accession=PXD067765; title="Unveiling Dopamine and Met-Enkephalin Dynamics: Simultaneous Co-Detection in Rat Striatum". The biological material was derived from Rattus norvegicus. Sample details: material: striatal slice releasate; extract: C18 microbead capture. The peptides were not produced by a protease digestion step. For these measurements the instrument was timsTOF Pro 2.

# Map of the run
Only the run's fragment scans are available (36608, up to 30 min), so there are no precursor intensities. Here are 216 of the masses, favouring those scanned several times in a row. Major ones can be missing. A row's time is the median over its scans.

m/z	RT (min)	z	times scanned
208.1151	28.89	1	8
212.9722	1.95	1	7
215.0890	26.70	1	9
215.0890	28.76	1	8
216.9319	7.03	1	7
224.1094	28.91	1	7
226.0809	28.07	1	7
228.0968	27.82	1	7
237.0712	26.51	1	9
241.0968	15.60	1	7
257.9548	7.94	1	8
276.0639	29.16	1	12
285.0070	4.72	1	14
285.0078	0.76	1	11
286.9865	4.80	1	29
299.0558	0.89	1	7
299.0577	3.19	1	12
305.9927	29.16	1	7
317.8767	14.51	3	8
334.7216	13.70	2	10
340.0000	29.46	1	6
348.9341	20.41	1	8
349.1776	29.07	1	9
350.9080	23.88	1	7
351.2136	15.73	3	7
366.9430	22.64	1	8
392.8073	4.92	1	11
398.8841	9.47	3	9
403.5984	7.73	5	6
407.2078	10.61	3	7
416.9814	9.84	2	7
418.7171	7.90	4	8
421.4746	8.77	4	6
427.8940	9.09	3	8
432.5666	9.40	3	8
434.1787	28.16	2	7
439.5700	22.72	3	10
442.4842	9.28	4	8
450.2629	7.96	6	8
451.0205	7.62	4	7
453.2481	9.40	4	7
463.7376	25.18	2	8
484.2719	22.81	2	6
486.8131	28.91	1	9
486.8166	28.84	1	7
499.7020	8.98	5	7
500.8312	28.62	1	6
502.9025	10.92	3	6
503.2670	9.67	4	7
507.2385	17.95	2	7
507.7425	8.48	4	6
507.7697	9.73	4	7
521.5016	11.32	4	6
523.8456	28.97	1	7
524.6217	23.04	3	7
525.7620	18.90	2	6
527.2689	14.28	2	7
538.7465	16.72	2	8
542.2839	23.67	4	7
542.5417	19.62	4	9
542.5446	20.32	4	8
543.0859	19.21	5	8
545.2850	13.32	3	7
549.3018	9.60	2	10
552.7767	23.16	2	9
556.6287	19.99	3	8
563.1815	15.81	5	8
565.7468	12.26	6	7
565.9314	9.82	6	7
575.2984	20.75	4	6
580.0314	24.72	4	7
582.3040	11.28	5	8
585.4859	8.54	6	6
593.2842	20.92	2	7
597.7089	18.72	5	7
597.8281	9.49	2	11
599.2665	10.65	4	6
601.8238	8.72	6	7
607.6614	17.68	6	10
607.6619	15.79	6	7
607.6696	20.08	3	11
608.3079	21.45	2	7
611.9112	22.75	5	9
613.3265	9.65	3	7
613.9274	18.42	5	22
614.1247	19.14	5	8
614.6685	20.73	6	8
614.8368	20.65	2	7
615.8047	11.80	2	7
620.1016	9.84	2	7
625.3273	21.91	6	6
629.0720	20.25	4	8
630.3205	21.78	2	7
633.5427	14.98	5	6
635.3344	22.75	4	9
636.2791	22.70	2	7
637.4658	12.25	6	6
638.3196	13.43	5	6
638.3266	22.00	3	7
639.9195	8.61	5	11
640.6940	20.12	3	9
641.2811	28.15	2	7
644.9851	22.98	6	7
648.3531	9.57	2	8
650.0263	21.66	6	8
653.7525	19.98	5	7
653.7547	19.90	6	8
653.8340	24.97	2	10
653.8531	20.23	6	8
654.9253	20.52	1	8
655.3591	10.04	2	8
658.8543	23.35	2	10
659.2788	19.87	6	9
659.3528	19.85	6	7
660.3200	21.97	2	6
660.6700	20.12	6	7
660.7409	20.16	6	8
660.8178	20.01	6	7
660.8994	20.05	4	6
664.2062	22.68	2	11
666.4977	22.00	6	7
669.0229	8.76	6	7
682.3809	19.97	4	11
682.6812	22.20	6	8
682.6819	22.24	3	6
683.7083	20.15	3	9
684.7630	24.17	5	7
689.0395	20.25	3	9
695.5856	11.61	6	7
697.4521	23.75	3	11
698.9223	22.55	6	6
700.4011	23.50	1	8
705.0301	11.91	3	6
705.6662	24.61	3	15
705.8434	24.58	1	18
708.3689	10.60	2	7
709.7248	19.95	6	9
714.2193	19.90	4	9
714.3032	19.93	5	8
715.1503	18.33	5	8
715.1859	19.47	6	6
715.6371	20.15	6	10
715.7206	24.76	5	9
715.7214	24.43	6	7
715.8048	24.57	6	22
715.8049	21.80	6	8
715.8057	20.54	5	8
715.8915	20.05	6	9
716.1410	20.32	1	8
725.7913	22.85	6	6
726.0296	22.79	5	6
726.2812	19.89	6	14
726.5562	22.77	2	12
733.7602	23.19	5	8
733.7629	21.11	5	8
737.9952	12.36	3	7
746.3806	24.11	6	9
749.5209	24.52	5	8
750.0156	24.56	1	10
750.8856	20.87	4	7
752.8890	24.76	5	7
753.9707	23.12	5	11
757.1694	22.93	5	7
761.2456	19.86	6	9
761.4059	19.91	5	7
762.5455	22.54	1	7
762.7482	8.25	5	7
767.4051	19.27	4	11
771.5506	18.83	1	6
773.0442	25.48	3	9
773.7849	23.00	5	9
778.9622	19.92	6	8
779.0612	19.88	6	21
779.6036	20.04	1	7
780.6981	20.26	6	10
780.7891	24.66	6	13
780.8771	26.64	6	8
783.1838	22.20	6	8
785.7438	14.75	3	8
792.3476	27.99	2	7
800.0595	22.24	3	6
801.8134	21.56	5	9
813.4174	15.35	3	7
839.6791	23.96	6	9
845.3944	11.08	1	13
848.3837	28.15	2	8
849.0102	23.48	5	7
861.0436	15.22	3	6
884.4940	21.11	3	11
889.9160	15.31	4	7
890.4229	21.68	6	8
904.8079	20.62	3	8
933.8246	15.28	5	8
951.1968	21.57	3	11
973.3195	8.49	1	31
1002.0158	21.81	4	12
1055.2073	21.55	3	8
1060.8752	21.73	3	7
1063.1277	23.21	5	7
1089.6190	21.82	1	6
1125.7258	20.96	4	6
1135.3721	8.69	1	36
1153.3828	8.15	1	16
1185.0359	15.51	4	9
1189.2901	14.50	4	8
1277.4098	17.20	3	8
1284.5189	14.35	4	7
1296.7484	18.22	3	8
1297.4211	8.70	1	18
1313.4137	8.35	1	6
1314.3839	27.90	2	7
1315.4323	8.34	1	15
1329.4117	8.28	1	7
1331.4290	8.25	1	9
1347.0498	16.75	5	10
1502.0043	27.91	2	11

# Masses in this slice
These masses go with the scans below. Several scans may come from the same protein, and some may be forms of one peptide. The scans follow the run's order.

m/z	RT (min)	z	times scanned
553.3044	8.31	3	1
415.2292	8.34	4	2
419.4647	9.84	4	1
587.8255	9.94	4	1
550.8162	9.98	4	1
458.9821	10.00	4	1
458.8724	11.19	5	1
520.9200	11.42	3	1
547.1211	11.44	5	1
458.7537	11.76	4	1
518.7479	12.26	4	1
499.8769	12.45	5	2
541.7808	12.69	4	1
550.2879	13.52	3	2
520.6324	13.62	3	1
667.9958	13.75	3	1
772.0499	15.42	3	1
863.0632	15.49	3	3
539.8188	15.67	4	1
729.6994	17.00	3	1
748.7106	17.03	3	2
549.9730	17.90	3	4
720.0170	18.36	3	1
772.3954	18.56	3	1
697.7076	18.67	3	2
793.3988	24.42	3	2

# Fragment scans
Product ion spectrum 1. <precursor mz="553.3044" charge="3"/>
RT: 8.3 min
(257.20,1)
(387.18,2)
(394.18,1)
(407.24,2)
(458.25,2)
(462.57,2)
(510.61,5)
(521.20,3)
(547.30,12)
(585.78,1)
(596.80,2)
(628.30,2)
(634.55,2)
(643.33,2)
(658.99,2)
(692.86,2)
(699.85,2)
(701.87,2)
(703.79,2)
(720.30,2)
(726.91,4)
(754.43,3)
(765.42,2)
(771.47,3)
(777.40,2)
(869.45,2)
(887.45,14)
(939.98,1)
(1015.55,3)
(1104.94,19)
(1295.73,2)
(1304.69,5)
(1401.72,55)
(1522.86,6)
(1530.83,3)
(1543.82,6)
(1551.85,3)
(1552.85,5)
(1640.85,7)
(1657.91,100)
Interpreted peaks:
- 887.45: y9
- 1015.55: y10 +K
- 1304.69: y13 +TST
- 1401.72: y14 +P
- 765.42: y15²⁺ +K
- 510.61: y15³⁺
- 257.20: b2 +KK
- 771.47: b7
- 1552.85: b15
- 387.18: y8-NH3²⁺
- 869.45: y9-H2O
- 692.86: y14-NH3²⁺
- 754.43: b7-NH3
- 547.30: p-H2O³⁺
- 1657.91: p
Call: KKPTSTKPSSSAPRVS, probability 90%
From: Microtubule-associated protein 4 (Map4, Q5M7W5)

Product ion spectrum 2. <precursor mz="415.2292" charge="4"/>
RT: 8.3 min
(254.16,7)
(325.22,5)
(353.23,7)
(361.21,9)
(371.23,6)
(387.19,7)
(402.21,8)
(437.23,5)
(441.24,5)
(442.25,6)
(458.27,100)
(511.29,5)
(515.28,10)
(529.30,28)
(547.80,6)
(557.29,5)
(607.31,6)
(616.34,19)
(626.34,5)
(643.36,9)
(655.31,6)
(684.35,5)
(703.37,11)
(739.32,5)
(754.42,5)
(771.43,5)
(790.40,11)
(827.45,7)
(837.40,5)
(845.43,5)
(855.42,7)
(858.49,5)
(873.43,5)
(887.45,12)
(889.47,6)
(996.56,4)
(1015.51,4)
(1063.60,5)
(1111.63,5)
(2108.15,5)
Interpreted peaks:
- 361.21: y3 +RVS
- 458.27: y4 +P
- 529.30: y5 +A
- 616.34: y6 +S
- 703.37: y7 +S
- 790.40: y8 +S
- 887.45: y9 +P
- 643.36: b6
- 441.24: y4-NH3
- 511.29: y5-H2O
- 387.19: y8-NH3²⁺
- 626.34: b6-NH3
- 754.42: b7-NH3
- 1111.63: b11-H2O
- 254.16: int. PR
- 353.23: int. PRV
- 515.28: int. PTSTK
Call: KKPTSTKPSSSAPRVS, probability 99%
From: Microtubule-associated protein 4 (Map4, Q5M7W5)

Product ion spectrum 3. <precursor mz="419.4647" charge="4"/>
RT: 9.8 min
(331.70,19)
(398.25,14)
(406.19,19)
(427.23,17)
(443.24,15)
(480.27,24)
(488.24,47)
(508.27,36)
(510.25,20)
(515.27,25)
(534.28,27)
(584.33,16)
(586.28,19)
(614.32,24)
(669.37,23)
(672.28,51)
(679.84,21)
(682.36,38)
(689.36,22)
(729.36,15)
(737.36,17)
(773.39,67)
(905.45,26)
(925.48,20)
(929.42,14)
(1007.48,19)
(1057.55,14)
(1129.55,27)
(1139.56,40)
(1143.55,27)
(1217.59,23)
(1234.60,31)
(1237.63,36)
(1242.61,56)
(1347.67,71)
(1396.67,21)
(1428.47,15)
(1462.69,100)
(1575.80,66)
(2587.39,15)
Interpreted peaks:
- 406.19: y4
- 534.28: y5 +K
- 331.70: y6²⁺ +K
- 1234.60: y11
- 1347.67: y12 +I
- 1462.69: y13 +D
- 488.24: y13³⁺
- 1575.80: y14 +I
- 773.39: y7-H2O
- 1217.59: y11-NH3
Call: VIDIDRGDEKKGKDS, probability 85%; or another sequence or form, probability 15%
From: Aquaporin-4 (Aqp4, P47863)

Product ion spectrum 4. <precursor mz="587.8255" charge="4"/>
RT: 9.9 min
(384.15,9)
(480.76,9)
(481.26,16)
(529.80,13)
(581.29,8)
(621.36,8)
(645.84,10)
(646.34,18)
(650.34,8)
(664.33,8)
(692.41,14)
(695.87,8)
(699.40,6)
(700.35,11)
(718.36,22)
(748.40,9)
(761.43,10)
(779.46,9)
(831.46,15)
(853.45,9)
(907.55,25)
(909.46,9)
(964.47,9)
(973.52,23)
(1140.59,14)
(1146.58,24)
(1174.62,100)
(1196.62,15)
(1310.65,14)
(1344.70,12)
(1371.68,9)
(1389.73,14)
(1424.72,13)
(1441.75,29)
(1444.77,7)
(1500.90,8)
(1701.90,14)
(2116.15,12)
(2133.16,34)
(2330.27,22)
Interpreted peaks:
- 718.36: y6
- 831.46: y7 +I
- 529.80: y9²⁺ +VK
- 1344.70: y13
- 1441.75: y14 +P
- 481.26: y14³⁺
- 2133.16: y20
- 779.46: b7
- 907.55: b8 +K
- 645.84: b13²⁺
- 1389.73: b14 +V
- 700.35: y6-H2O
- 664.33: y13-NH3²⁺
- 1424.72: y14-NH3
- 2116.15: y20-NH3
- 761.43: b7-H2O
- 384.15: int. PGGGD
Call: SKANIKHKPGGGDVKIESQKLN, probability 90%
From: Microtubule-associated protein 4 (Map4, Q5M7W5)

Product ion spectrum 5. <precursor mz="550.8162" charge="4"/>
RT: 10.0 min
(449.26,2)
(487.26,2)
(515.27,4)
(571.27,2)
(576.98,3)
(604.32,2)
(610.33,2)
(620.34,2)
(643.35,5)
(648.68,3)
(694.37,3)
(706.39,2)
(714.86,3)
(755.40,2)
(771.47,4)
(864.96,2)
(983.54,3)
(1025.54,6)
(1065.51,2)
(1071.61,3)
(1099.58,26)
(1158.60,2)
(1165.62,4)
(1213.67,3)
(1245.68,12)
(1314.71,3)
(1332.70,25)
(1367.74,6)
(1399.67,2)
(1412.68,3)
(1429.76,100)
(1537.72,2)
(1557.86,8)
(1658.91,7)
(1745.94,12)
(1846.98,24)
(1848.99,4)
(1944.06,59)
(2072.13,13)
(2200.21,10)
Against scan 1, the neutral mass is about 542.34 Da heavier. Shared peaks include scan 1's b7. Moved by the same mass: that scan's y9 to 1429.76 (y14 here), y14 to 1944.06 (y19 here).
Interpreted peaks:
- 1071.61: y10
- 1245.68: y12 +SS
- 1332.70: y13 +S
- 1429.76: y14 +P
- 1557.86: y15 +K
- 1658.91: y16 +T
- 1745.94: y17 +S
- 1846.98: y18 +T
- 1944.06: y19 +P
- 648.68: y19³⁺
- 2072.13: y20 +K
- 771.47: b7
- 983.54: y9-NH3
- 1314.71: y13-H2O
- 706.39: y14-H2O²⁺
- 864.96: y17-NH3²⁺
- 1025.54: b10-NH3
- 2200.21: p
- 515.27: int. PTSTK
Call: KKPTSTKPSSSAPRVSRLATT, probability 99%
From: Microtubule-associated protein 4 (Map4, Q5M7W5)

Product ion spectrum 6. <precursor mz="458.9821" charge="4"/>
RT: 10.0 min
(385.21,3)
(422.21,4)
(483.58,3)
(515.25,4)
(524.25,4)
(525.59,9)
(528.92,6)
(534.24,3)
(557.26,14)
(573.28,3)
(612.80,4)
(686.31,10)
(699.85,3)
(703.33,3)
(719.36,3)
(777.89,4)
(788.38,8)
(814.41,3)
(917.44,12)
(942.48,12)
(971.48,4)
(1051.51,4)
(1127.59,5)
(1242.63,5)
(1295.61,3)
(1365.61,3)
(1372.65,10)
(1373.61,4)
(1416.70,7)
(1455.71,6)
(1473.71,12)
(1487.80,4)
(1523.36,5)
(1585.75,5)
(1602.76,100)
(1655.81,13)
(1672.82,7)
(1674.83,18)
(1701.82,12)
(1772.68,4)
Interpreted peaks:
- 483.58: y14³⁺
- 385.21: b3 +IDR
- 557.26: b5 +GD
- 686.31: b6 +E
- 814.41: b7 +K
- 942.48: b8 +K
- 1127.59: b10 +GK
- 1242.63: b11 +D
- 1416.70: b13 +SS
- 1473.71: b14 +G
- 1602.76: b15 +E
- 1701.82: b16 +V
- 573.28: y6-H2O
- 612.80: b11-H2O²⁺
- 699.85: b13-H2O²⁺
- 1455.71: b14-H2O
- 1585.75: b15-NH3
Call: IDRGDEKKGKDSSGEVL, probability 99%
From: Aquaporin-4 (Aqp4, P47863)

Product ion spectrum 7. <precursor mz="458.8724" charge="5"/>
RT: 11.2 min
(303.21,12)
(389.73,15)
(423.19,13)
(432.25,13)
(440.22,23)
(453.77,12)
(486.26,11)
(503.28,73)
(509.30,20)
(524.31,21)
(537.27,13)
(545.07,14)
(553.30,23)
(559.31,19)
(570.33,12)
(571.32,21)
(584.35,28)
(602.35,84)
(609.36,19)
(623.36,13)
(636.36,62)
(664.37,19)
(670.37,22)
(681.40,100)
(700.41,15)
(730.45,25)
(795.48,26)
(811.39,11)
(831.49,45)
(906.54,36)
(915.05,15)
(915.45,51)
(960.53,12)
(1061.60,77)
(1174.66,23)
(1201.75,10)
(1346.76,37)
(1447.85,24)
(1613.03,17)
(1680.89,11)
Interpreted peaks:
- 303.21: y2 +KR
- 432.25: y3 +E
- 503.28: y4 +A
- 602.35: y5 +V
- 730.45: y6 +K
- 831.49: y7 +T
- 960.53: y8 +E
- 1061.60: y9 +T
- 1174.66: y10 +I
- 636.36: y11²⁺ +P
- 700.41: y12²⁺ +K
- 670.37: y17³⁺
- 553.30: b5
- 486.26: y4-NH3
- 584.35: y5-H2O
- 440.22: int. PARD
- 681.40: int. PARDLK
Call: LPARDLKPKPITETKVAEKR, probability 98%
From: Microtubule-associated protein 4 (Map4, Q5M7W5)

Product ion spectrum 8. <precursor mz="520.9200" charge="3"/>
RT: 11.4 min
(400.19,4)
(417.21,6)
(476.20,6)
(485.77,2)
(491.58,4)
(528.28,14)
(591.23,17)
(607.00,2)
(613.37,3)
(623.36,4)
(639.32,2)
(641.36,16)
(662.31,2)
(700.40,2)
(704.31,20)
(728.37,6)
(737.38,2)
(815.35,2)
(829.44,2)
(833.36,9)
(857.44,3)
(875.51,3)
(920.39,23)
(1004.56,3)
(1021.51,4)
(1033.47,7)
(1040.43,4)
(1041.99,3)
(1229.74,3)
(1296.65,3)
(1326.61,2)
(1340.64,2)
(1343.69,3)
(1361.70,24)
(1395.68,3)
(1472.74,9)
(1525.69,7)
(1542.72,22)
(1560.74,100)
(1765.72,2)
Interpreted peaks:
- 476.20: y4
- 591.23: y5 +D
- 704.31: y6 +L
- 833.36: y7 +E
- 920.39: y8 +S
- 1033.47: y9 +L
- 400.19: b3 +RDQ
- 528.28: b4 +K
- 641.36: b5 +L
- 857.44: b7 +SE
- 485.77: b8²⁺ +L
- 815.35: y7-H2O
- 623.36: b5-H2O
- 613.37: a5
- 829.44: a7
- 1560.74: p
Call: RDQKLSELDDRAD, probability 99%
From: Vesicle-associated membrane protein 2 (Vamp2, P63045) (or a close relative)

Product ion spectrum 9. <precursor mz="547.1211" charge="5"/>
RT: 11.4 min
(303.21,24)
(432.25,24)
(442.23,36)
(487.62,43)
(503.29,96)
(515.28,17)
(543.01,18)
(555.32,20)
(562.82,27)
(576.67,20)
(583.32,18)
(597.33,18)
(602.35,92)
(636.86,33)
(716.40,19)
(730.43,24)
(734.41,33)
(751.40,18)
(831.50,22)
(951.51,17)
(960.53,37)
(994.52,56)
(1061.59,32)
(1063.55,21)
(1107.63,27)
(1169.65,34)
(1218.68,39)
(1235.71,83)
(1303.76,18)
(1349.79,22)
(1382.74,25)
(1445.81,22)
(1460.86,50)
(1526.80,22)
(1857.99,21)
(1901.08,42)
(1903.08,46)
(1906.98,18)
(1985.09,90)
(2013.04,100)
Against scan 7, this peptide measures about 441.24 Da heavier. The peaks in common include that scan's y2, y3, y4, y5, y7, y8 and y9. Shifted by that mass: scan 7's b5 to 994.52 (b9 here).
Interpreted peaks:
- 303.21: y2 +KR
- 432.25: y3 +E
- 503.29: y4 +A
- 602.35: y5 +V
- 730.43: y6 +K
- 831.50: y7 +T
- 960.53: y8 +E
- 1061.59: y9 +T
- 442.23: b4
- 555.32: b5 +L
- 994.52: b9
- 1107.63: b10 +L
- 1235.71: b11 +K
- 1460.86: b13 +PK
- 487.62: b13³⁺
- 1901.08: b17
- 1218.68: b11-NH3
- 1985.09: b18-NH3
Call: RPSTLPARDLKPKPITETKVAEKR, probability 99%
From: Microtubule-associated protein 4 (Map4, Q5M7W5)

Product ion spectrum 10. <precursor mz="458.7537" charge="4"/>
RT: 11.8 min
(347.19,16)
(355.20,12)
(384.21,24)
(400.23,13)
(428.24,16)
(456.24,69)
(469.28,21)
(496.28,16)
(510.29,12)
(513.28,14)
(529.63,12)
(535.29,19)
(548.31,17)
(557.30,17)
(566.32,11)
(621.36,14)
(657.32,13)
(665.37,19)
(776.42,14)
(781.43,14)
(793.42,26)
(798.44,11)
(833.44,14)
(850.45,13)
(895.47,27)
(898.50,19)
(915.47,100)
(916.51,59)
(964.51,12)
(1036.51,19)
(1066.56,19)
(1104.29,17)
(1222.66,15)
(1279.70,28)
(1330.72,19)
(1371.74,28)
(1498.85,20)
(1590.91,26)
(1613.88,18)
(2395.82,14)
Interpreted peaks: nothing assigned
Call: unassigned

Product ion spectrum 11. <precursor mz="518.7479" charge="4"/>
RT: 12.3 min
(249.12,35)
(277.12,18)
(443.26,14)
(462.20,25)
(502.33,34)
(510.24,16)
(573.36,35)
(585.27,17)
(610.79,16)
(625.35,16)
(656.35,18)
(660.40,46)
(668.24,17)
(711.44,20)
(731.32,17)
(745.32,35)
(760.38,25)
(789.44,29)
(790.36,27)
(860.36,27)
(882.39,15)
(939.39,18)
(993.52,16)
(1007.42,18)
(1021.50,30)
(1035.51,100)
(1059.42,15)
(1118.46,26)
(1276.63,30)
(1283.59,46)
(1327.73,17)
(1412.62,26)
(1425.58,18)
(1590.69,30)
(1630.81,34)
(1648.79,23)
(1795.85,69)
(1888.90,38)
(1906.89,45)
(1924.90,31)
Interpreted peaks:
- 502.33: y5
- 573.36: y6 +A
- 660.40: y7 +S
- 789.44: y8 +E
- 510.24: y10²⁺ +DD
- 1276.63: y12 +KE
- 760.38: y14²⁺ +DK
- 1648.79: y15 +E
- 1795.85: y16 +F
- 1924.90: y17 +E
- 277.12: b2 +FE
- 668.24: b5 +FED
- 1906.89: y17-H2O
- 249.12: a2
Call: FEFEDKKEDDESAGKVKA, probability 99%
From: Leucine-rich repeat-containing protein 7 (Lrrc7, P70587)

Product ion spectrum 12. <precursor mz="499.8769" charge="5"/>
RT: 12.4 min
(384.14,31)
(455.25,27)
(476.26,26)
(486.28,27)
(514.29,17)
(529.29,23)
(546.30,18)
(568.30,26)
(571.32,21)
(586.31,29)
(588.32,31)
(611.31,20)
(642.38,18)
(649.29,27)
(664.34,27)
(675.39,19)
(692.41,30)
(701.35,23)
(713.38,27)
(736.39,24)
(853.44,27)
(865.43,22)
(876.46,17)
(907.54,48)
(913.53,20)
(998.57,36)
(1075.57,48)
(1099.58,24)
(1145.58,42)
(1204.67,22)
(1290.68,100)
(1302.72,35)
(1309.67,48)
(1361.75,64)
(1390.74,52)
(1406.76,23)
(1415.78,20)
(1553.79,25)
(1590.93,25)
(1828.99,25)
Interpreted peaks:
- 736.39: y6
- 865.43: y7 +E
- 1204.67: y22²⁺
- 514.29: b5
- 642.38: b6 +K
- 907.54: b8 +HK
- 588.32: b12²⁺
- 1290.68: b13 +D
- 1302.72: y11-H2O
- 1828.99: b18-H2O
- 1099.58: b21-H2O²⁺
- 384.14: int. PGGGD
Call: SKANIKHKPGGGDVKIESQKLNF, probability 90%
From: Microtubule-associated protein 4 (Map4, Q5M7W5)

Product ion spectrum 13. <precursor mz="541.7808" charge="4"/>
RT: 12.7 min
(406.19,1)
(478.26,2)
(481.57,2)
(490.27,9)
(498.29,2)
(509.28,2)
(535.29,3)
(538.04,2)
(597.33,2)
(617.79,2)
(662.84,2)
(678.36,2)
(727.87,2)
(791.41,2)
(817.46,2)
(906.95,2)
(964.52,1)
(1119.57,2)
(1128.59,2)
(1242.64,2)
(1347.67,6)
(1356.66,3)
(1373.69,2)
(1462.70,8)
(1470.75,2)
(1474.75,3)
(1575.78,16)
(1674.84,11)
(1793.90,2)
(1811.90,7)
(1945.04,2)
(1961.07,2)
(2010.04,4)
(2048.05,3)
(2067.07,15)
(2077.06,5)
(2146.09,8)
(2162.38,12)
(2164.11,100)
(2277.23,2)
Compared with scan 3, this peptide measures about 489.26 Da heavier. Recurring here: that scan's y4, y12, y13 and y14.
Interpreted peaks:
- 406.19: y4
- 791.41: y7 +EKK
- 1119.57: y10 +RGD
- 617.79: y11²⁺ +D
- 1347.67: y12 +I
- 1462.70: y13 +D
- 1575.78: y14 +I
- 1674.84: y15 +V
- 1811.90: y16 +H
- 2010.04: y18 +VV
- 2067.07: y19 +G
- 490.27: b5
- 817.46: b8 +VID
- 1373.69: b13
- 1793.90: y16-H2O
- 1356.66: b13-NH3
- 678.36: b13-H2O²⁺
- 2164.11: p
Call: PGVVHVIDIDRGDEKKGKDS, probability 99%
From: Aquaporin-4 (Aqp4, P47863)

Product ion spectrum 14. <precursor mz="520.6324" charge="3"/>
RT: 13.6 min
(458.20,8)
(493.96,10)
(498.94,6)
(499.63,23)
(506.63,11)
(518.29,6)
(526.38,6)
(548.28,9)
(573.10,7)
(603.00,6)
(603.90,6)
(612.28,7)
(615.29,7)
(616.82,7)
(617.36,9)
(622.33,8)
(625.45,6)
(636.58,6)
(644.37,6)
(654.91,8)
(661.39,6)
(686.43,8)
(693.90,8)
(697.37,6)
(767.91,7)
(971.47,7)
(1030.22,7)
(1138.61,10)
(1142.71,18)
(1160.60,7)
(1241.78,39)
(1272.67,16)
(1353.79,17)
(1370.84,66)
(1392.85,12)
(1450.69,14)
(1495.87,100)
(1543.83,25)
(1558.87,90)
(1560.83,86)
Interpreted peaks:
- 518.29: y4
- 617.36: y5 +V
- 1142.71: y9
- 1241.78: y10 +V
- 1370.84: y11 +E
- 1272.67: b10
- 1353.79: y11-NH3
- 526.38: int. KRLK
Call: [+42.0106]-M[+15.9949]EVKRLKVTELR, probability 99%
From: Heterogeneous nuclear ribonucleoprotein U-like protein 2 (Hnrnpul2, A6HZV0)

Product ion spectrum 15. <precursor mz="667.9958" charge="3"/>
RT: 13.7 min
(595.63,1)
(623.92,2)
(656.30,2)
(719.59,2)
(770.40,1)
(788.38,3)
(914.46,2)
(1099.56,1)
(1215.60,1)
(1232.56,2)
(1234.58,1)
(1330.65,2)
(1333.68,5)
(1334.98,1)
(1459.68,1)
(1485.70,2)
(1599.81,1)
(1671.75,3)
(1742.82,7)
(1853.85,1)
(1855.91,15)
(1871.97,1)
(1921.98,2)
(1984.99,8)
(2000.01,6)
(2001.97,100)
Interpreted peaks:
- 788.38: y7
- 1232.56: y11
- 770.40: b6
- 1099.56: b9 +SEL
- 1485.70: b12 +DDR
- 1671.75: b14 +AD
- 1742.82: b15 +A
- 1855.91: b16 +L
- 656.30: b11-H2O²⁺
- 2001.97: p
Call: ERDQKLSELDDRADALQ, probability 90%
From: Vesicle-associated membrane protein 2 (Vamp2, P63045) (or a close relative)

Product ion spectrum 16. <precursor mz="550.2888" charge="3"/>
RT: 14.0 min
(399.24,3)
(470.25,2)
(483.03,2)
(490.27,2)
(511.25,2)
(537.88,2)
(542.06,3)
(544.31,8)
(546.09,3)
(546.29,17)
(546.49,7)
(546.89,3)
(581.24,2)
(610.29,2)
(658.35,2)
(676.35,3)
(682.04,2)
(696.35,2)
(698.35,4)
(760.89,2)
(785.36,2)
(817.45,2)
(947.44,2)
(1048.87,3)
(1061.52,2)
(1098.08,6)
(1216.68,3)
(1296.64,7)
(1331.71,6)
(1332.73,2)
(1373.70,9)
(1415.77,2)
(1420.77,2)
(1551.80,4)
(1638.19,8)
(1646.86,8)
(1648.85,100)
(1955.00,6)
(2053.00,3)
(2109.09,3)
Compared with scan 13, this peptide measures about 515.25 Da lighter. Recurring here: scan 13's b5, b8 and b13. Moved by the same mass: scan 13's y13 to 947.44 (y8 here), y16 to 1296.64 (y11 here), y19 to 1551.80 (y14 here).
Interpreted peaks:
- 947.44: y8
- 1296.64: y11 +HVI
- 698.35: y12²⁺ +V
- 1551.80: y14 +GV
- 490.27: b5
- 817.45: b8 +VID
- 1373.70: b13
- 1648.85: p
Call: PGVVHVIDIDRGDEK, probability 99%
From: Aquaporin-4 (Aqp4, P47863)

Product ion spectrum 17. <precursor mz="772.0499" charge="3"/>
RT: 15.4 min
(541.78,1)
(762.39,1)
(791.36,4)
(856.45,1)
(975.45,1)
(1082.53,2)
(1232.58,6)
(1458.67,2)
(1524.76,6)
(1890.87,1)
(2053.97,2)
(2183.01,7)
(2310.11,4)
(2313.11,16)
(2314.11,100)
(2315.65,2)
Interpreted peaks:
- 856.45: y7
- 1082.53: y9 +PE
- 541.78: y9²⁺
- 762.39: y13²⁺
- 791.36: b7
- 975.45: b9 +PS
- 1232.58: b11 +KE
- 1458.67: b13 +PE
- 2053.97: b18
- 2183.01: b19 +E
- 2314.11: p
Call: YLERGGDPSKEPEPVVHYEI, probability 90%
From: NADH dehydrogenase [ubiquinone] 1 beta subcomplex subunit 8, mitochondrial (Ndufb8, B2RYS8)

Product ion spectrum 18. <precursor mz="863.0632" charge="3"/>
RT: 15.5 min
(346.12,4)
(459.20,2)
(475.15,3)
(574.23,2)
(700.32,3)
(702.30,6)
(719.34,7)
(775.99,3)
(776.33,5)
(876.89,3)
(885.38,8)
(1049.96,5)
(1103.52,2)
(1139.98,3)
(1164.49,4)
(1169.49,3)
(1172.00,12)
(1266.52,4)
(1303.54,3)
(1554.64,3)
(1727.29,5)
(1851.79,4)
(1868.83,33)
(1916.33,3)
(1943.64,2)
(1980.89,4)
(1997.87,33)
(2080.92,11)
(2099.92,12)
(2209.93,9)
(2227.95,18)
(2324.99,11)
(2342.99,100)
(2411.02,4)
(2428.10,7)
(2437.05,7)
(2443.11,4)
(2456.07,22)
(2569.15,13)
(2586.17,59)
Interpreted peaks:
- 719.34: y6
- 1169.49: b10
- 1554.64: b13 +DNR
- 885.38: b15²⁺ +SQ
- 1868.83: b16 +V
- 1997.87: b17 +E
- 1049.96: b18²⁺ +T
- 2227.95: b19 +E
- 2342.99: b20 +D
- 1172.00: b20²⁺
- 2456.07: b21 +L
- 1266.52: b11-H2O
- 876.89: b15-NH3²⁺
- 1851.79: b16-NH3
- 2080.92: b18-H2O
- 2209.93: b19-H2O
- 2324.99: b20-H2O
- 2428.10: a21
- 346.12: int. TED
Call: QTKGSYM[+15.9949]EVEDNRSQVETEDLI, probability 90%
From: Aquaporin-4 (Aqp4, P47863)

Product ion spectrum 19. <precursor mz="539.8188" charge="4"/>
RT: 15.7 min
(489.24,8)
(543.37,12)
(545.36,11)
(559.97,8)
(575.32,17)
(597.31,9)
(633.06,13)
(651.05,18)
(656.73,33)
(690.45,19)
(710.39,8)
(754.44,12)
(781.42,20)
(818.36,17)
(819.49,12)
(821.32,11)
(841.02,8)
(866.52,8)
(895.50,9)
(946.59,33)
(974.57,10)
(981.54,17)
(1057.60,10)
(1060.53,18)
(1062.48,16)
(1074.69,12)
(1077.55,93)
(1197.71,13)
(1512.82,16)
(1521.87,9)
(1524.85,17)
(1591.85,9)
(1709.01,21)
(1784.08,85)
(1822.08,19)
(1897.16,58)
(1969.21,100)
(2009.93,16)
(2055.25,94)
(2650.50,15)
Interpreted peaks:
- 543.37: y5
- 690.45: y6 +F
- 946.59: y8 +QK
- 1074.69: y9 +K
- 656.73: y17³⁺
- 2055.25: y18 +S
- 1784.08: b16
- 1897.16: b17 +L
- 633.06: b17³⁺
- 597.31: b11-NH3²⁺
Call: TSAITRQPNIKQKFVALLK, probability 90%
From: Phosphofurin acidic cluster sorting protein 1 (Pacs1, O88588)

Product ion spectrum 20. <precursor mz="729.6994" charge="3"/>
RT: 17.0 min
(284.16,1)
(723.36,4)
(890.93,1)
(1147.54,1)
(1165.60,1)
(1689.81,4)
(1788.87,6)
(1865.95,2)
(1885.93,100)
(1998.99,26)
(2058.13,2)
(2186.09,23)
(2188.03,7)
Interpreted peaks:
- 1689.81: y15
- 1788.87: y16 +V
- 1885.93: y17 +P
- 1998.99: y18 +L
- 284.16: b3-H2O
Call: STLPVDEGSPLEKLEQKETS, probability 90%
From: Microtubule-associated protein 4 (Map4, Q5M7W5)

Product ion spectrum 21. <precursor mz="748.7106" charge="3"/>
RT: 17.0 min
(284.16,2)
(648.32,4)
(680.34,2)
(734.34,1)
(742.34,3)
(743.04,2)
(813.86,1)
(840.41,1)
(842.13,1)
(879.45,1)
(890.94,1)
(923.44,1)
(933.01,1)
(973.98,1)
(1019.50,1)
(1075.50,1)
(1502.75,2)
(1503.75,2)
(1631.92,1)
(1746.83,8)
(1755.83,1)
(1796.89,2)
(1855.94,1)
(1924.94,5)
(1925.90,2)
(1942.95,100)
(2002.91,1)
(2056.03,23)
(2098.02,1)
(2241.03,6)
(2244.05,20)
Against scan 20, this peptide measures about 57.03 Da heavier. Moved by the same mass: scan 20's y15 to 1746.83 (y16 here), y17 to 1942.95 (y18 here), y18 to 2056.03 (y19 here).
Interpreted peaks:
- 1019.50: y9
- 1502.75: y14
- 1746.83: y16 +DE
- 923.44: y17²⁺ +V
- 1942.95: y18 +P
- 648.32: y18³⁺
- 2056.03: y19 +L
- 742.34: b7
- 1924.94: y18-H2O
- 1925.90: y18-NH3
- 284.16: b3-H2O
- 743.04: p-NH3³⁺
- 1503.75: y14+i
Call: STLPVDEGSPLEKLEQKETSG, probability 90%
From: Microtubule-associated protein 4 (Map4, Q5M7W5)

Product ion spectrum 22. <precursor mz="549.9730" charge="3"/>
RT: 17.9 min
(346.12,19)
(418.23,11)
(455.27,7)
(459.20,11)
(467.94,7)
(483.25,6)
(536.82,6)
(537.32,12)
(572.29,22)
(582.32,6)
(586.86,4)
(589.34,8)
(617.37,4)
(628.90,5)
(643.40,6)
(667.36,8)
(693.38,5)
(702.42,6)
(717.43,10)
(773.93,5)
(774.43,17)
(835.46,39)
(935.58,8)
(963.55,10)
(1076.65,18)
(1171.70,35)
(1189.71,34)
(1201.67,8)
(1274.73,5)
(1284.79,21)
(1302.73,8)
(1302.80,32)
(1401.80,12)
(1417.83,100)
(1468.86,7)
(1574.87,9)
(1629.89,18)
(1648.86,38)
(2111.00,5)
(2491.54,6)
Interpreted peaks:
- 483.25: y4
- 582.32: y5 +V
- 835.46: y8 +PGV
- 418.23: y8²⁺
- 963.55: y9 +K
- 1076.65: y10 +L
- 1189.71: y11 +I
- 1302.80: y12 +L
- 1417.83: y13 +D
- 773.93: y14²⁺ +E
- 346.12: b3 +TED
- 459.20: b4 +L
- 572.29: b5 +I
- 1302.73: b12
- 1401.80: b13 +V
- 1171.70: y11-H2O
- 586.86: y11-NH3²⁺
- 1284.79: y12-H2O
- 643.40: y12-NH3²⁺
- 667.36: b6-H2O
- 1274.73: a12
- 589.34: int. PGVVHV
Call: TEDLILKPGVVHVID, probability 99%
From: Aquaporin-4 (Aqp4, P47863)

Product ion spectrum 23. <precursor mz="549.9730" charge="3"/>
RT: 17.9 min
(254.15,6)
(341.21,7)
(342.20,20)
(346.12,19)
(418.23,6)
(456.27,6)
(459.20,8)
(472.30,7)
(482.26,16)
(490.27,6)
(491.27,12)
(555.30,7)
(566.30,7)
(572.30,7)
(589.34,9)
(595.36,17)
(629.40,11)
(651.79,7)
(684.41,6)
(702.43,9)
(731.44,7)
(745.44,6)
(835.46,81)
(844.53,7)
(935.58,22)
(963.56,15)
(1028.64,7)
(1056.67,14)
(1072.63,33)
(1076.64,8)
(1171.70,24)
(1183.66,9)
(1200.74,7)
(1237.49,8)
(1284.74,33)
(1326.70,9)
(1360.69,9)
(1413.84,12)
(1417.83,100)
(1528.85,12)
The same precursor as scan 22 and at about the same time. Shared peaks include scan 22's b3, b4, b5, y8, y8²⁺, y9, y10 and y13.
Interpreted peaks:
- 341.21: y6²⁺
- 835.46: y8 +PG
- 418.23: y8²⁺
- 963.56: y9 +K
- 1076.64: y10 +L
- 595.36: y11²⁺ +I
- 1417.83: y13 +DL
- 346.12: b3 +TED
- 459.20: b4 +L
- 572.30: b5 +I
- 1171.70: y11-H2O
- 1528.85: y14-H2O
- 1284.74: b12-H2O
- 342.20: int. DLI
- 490.27: int. PGVVH
- 589.34: int. PGVVHV
Call: TEDLILKPGVVHVID, probability 99%
From: Aquaporin-4 (Aqp4, P47863)

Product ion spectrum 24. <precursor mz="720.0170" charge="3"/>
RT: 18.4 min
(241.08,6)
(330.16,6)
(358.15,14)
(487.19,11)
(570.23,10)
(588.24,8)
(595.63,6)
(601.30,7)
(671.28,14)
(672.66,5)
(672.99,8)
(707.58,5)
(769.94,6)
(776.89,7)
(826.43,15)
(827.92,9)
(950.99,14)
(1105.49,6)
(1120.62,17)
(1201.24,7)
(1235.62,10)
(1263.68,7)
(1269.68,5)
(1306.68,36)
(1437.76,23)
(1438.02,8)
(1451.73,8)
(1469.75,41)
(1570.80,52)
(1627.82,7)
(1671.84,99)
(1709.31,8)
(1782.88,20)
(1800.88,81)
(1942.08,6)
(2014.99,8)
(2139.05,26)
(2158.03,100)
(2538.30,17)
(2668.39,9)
Interpreted peaks:
- 1120.62: y10
- 1306.68: y12 +AD
- 1469.75: y13 +Y
- 1570.80: y14 +T
- 1671.84: y15 +T
- 1800.88: y16 +E
- 2014.99: y18 +DV
- 358.15: b3 +[+42.0106]-TDV
- 487.19: b4 +E
- 588.24: b5 +T
- 1451.73: y13-H2O
- 776.89: y14-H2O²⁺
- 827.92: y15-NH3²⁺
- 1782.88: y16-H2O
- 241.08: b2-H2O
- 570.23: b5-H2O
- 671.28: b6-H2O
- 330.16: a3
- 2158.03: p
Call: [+42.0106]-TDVETTYADFIASGRTGRR, probability 90%
From: cAMP-dependent protein kinase inhibitor alpha (Pkia, P63249)

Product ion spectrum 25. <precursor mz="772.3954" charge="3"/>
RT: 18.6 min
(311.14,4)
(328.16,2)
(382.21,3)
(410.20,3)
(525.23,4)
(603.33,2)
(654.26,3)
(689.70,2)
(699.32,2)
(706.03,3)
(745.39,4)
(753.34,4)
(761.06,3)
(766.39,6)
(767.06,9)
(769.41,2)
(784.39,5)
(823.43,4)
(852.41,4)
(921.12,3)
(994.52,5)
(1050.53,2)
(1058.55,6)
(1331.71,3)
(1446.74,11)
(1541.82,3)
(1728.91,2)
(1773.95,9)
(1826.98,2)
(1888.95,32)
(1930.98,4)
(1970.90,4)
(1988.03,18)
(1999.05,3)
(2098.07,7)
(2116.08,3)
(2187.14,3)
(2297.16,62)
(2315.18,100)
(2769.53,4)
Interpreted peaks:
- 603.33: y5
- 1331.71: y11
- 1446.74: y12 +D
- 1773.95: y15 +EVV
- 1888.95: y16 +D
- 1988.03: y17 +V
- 994.52: y17²⁺
- 2116.08: y18 +Q
- 1058.55: y18²⁺
- 706.03: y18³⁺
- 2187.14: y19 +A
- 328.16: b3 +QAQ
- 2098.07: y18-H2O
- 311.14: b3-NH3
- 410.20: b4-NH3
- 525.23: b5-NH3
- 654.26: b6-NH3
- 753.34: b7-NH3
- 852.41: b8-NH3
- 766.39: p-H2O³⁺
- 2315.18: p
Call: QAQVDEVVDIM[+15.9949]RVNVDKVLE, probability 90%
From: Vesicle-associated membrane protein 2 (Vamp2, P63045)

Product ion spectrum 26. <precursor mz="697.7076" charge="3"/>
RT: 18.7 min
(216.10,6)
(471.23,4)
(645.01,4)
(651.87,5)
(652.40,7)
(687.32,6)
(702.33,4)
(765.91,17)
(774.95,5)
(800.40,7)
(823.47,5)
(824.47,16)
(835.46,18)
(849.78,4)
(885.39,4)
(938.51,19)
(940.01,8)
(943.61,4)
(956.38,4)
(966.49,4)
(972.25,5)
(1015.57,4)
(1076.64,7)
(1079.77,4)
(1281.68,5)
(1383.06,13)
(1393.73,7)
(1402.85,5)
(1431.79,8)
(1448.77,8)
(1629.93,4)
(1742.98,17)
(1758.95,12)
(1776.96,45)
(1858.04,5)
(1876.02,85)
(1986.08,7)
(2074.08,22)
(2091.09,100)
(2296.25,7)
Interpreted peaks:
- 835.46: y8
- 1076.64: y10 +LK
- 824.47: y15²⁺
- 1776.96: y16 +E
- 1876.02: y17 +V
- 938.51: y17²⁺
- 216.10: b2 +SQ
- 1629.93: y15-H2O
- 1758.95: y16-H2O
- 1858.04: y17-H2O
- 1986.08: y18-H2O
- 885.39: b8-NH3
- 1393.73: b13-NH3
- 2091.09: p
Call: SQVETEDLILKPGVVHVID, probability 90%
From: Aquaporin-4 (Aqp4, P47863)

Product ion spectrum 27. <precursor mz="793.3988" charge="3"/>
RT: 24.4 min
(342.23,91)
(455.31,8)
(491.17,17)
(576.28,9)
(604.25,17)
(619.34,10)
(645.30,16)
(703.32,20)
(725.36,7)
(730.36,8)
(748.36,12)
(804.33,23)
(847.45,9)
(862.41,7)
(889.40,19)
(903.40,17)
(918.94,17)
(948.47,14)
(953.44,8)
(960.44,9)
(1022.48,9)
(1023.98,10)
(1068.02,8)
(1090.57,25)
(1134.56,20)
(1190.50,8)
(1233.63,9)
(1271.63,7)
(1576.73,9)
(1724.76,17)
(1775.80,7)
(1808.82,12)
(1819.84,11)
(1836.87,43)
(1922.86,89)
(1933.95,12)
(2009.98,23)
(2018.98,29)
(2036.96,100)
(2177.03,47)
Interpreted peaks:
- 342.23: y3 +PLL
- 455.31: y4 +I
- 804.33: b7
- 903.40: b8 +V
- 960.44: b9 +G
- 1190.50: b11 +ET
- 2036.96: b18
- 953.44: b17-H2O²⁺
- 2018.98: b18-H2O
- 491.17: int. PYDD
- 604.25: int. PYDDI
- 703.32: int. PYDDIV
Call: AEPYDDIVGETVEKTEFIPLL, probability 90%
From: Microtubule-associated protein 4 (Map4, Q5M7W5)

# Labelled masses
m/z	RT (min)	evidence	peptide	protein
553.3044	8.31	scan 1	KKPTSTKPSSSAPRVS	Map4
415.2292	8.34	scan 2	KKPTSTKPSSSAPRVS	Map4
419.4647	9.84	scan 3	VIDIDRGDEKKGKDS	Aqp4
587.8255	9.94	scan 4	SKANIKHKPGGGDVKIESQKLN	Map4
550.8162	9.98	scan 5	KKPTSTKPSSSAPRVSRLATT	Map4
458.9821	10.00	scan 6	IDRGDEKKGKDSSGEVL	Aqp4
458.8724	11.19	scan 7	LPARDLKPKPITETKVAEKR	Map4
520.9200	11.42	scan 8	RDQKLSELDDRAD	Vamp2 (or a close relative)
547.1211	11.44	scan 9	RPSTLPARDLKPKPITETKVAEKR	Map4
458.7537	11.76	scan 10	no label	-
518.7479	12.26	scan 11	FEFEDKKEDDESAGKVKA	Lrrc7
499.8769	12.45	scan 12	SKANIKHKPGGGDVKIESQKLNF	Map4
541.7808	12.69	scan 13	PGVVHVIDIDRGDEKKGKDS	Aqp4
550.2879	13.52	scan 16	PGVVHVIDIDRGDEK	Aqp4
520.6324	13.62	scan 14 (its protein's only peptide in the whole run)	[+42.0106]-M[+15.9949]EVKRLKVTELR	Hnrnpul2 (rests on one peptide)
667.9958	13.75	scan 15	ERDQKLSELDDRADALQ	Vamp2 (or a close relative)
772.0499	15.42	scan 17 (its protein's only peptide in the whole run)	YLERGGDPSKEPEPVVHYEI	Ndufb8 (rests on one peptide)
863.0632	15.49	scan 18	QTKGSYM[+15.9949]EVEDNRSQVETEDLI	Aqp4
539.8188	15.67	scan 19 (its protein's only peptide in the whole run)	TSAITRQPNIKQKFVALLK	Pacs1 (rests on one peptide)
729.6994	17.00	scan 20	STLPVDEGSPLEKLEQKETS	Map4
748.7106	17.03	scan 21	STLPVDEGSPLEKLEQKETSG	Map4
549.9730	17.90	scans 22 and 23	TEDLILKPGVVHVID	Aqp4
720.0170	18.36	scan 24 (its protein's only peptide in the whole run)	[+42.0106]-TDVETTYADFIASGRTGRR	Pkia (rests on one peptide)
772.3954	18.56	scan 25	QAQVDEVVDIM[+15.9949]RVNVDKVLE	Vamp2
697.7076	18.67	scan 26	SQVETEDLILKPGVVHVID	Aqp4
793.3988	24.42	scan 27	AEPYDDIVGETVEKTEFIPLL	Map4

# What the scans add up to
- Scans 1, 2, 4, 5, 7, 9, 12, 20, 21 and 27: 9 peptides of Microtubule-associated protein 4 (Map4, Q5M7W5). These scans cover residues 31-51, 610-630, 736-759, 880-900 and 946-968 of its 1057 residues.
- Scans 3, 6, 13, 16, 18, 22, 23 and 26: 7 peptides of Aquaporin-4 (Aqp4, P47863). These scans cover residues 272-320 of its 323 residues.
- Scans 8, 15 and 25: 3 peptides of Vesicle-associated membrane protein 2 (Vamp2, P63045). These scans cover residues 36-71 of its 116 residues. 2 of the peptides could also come from a close relative.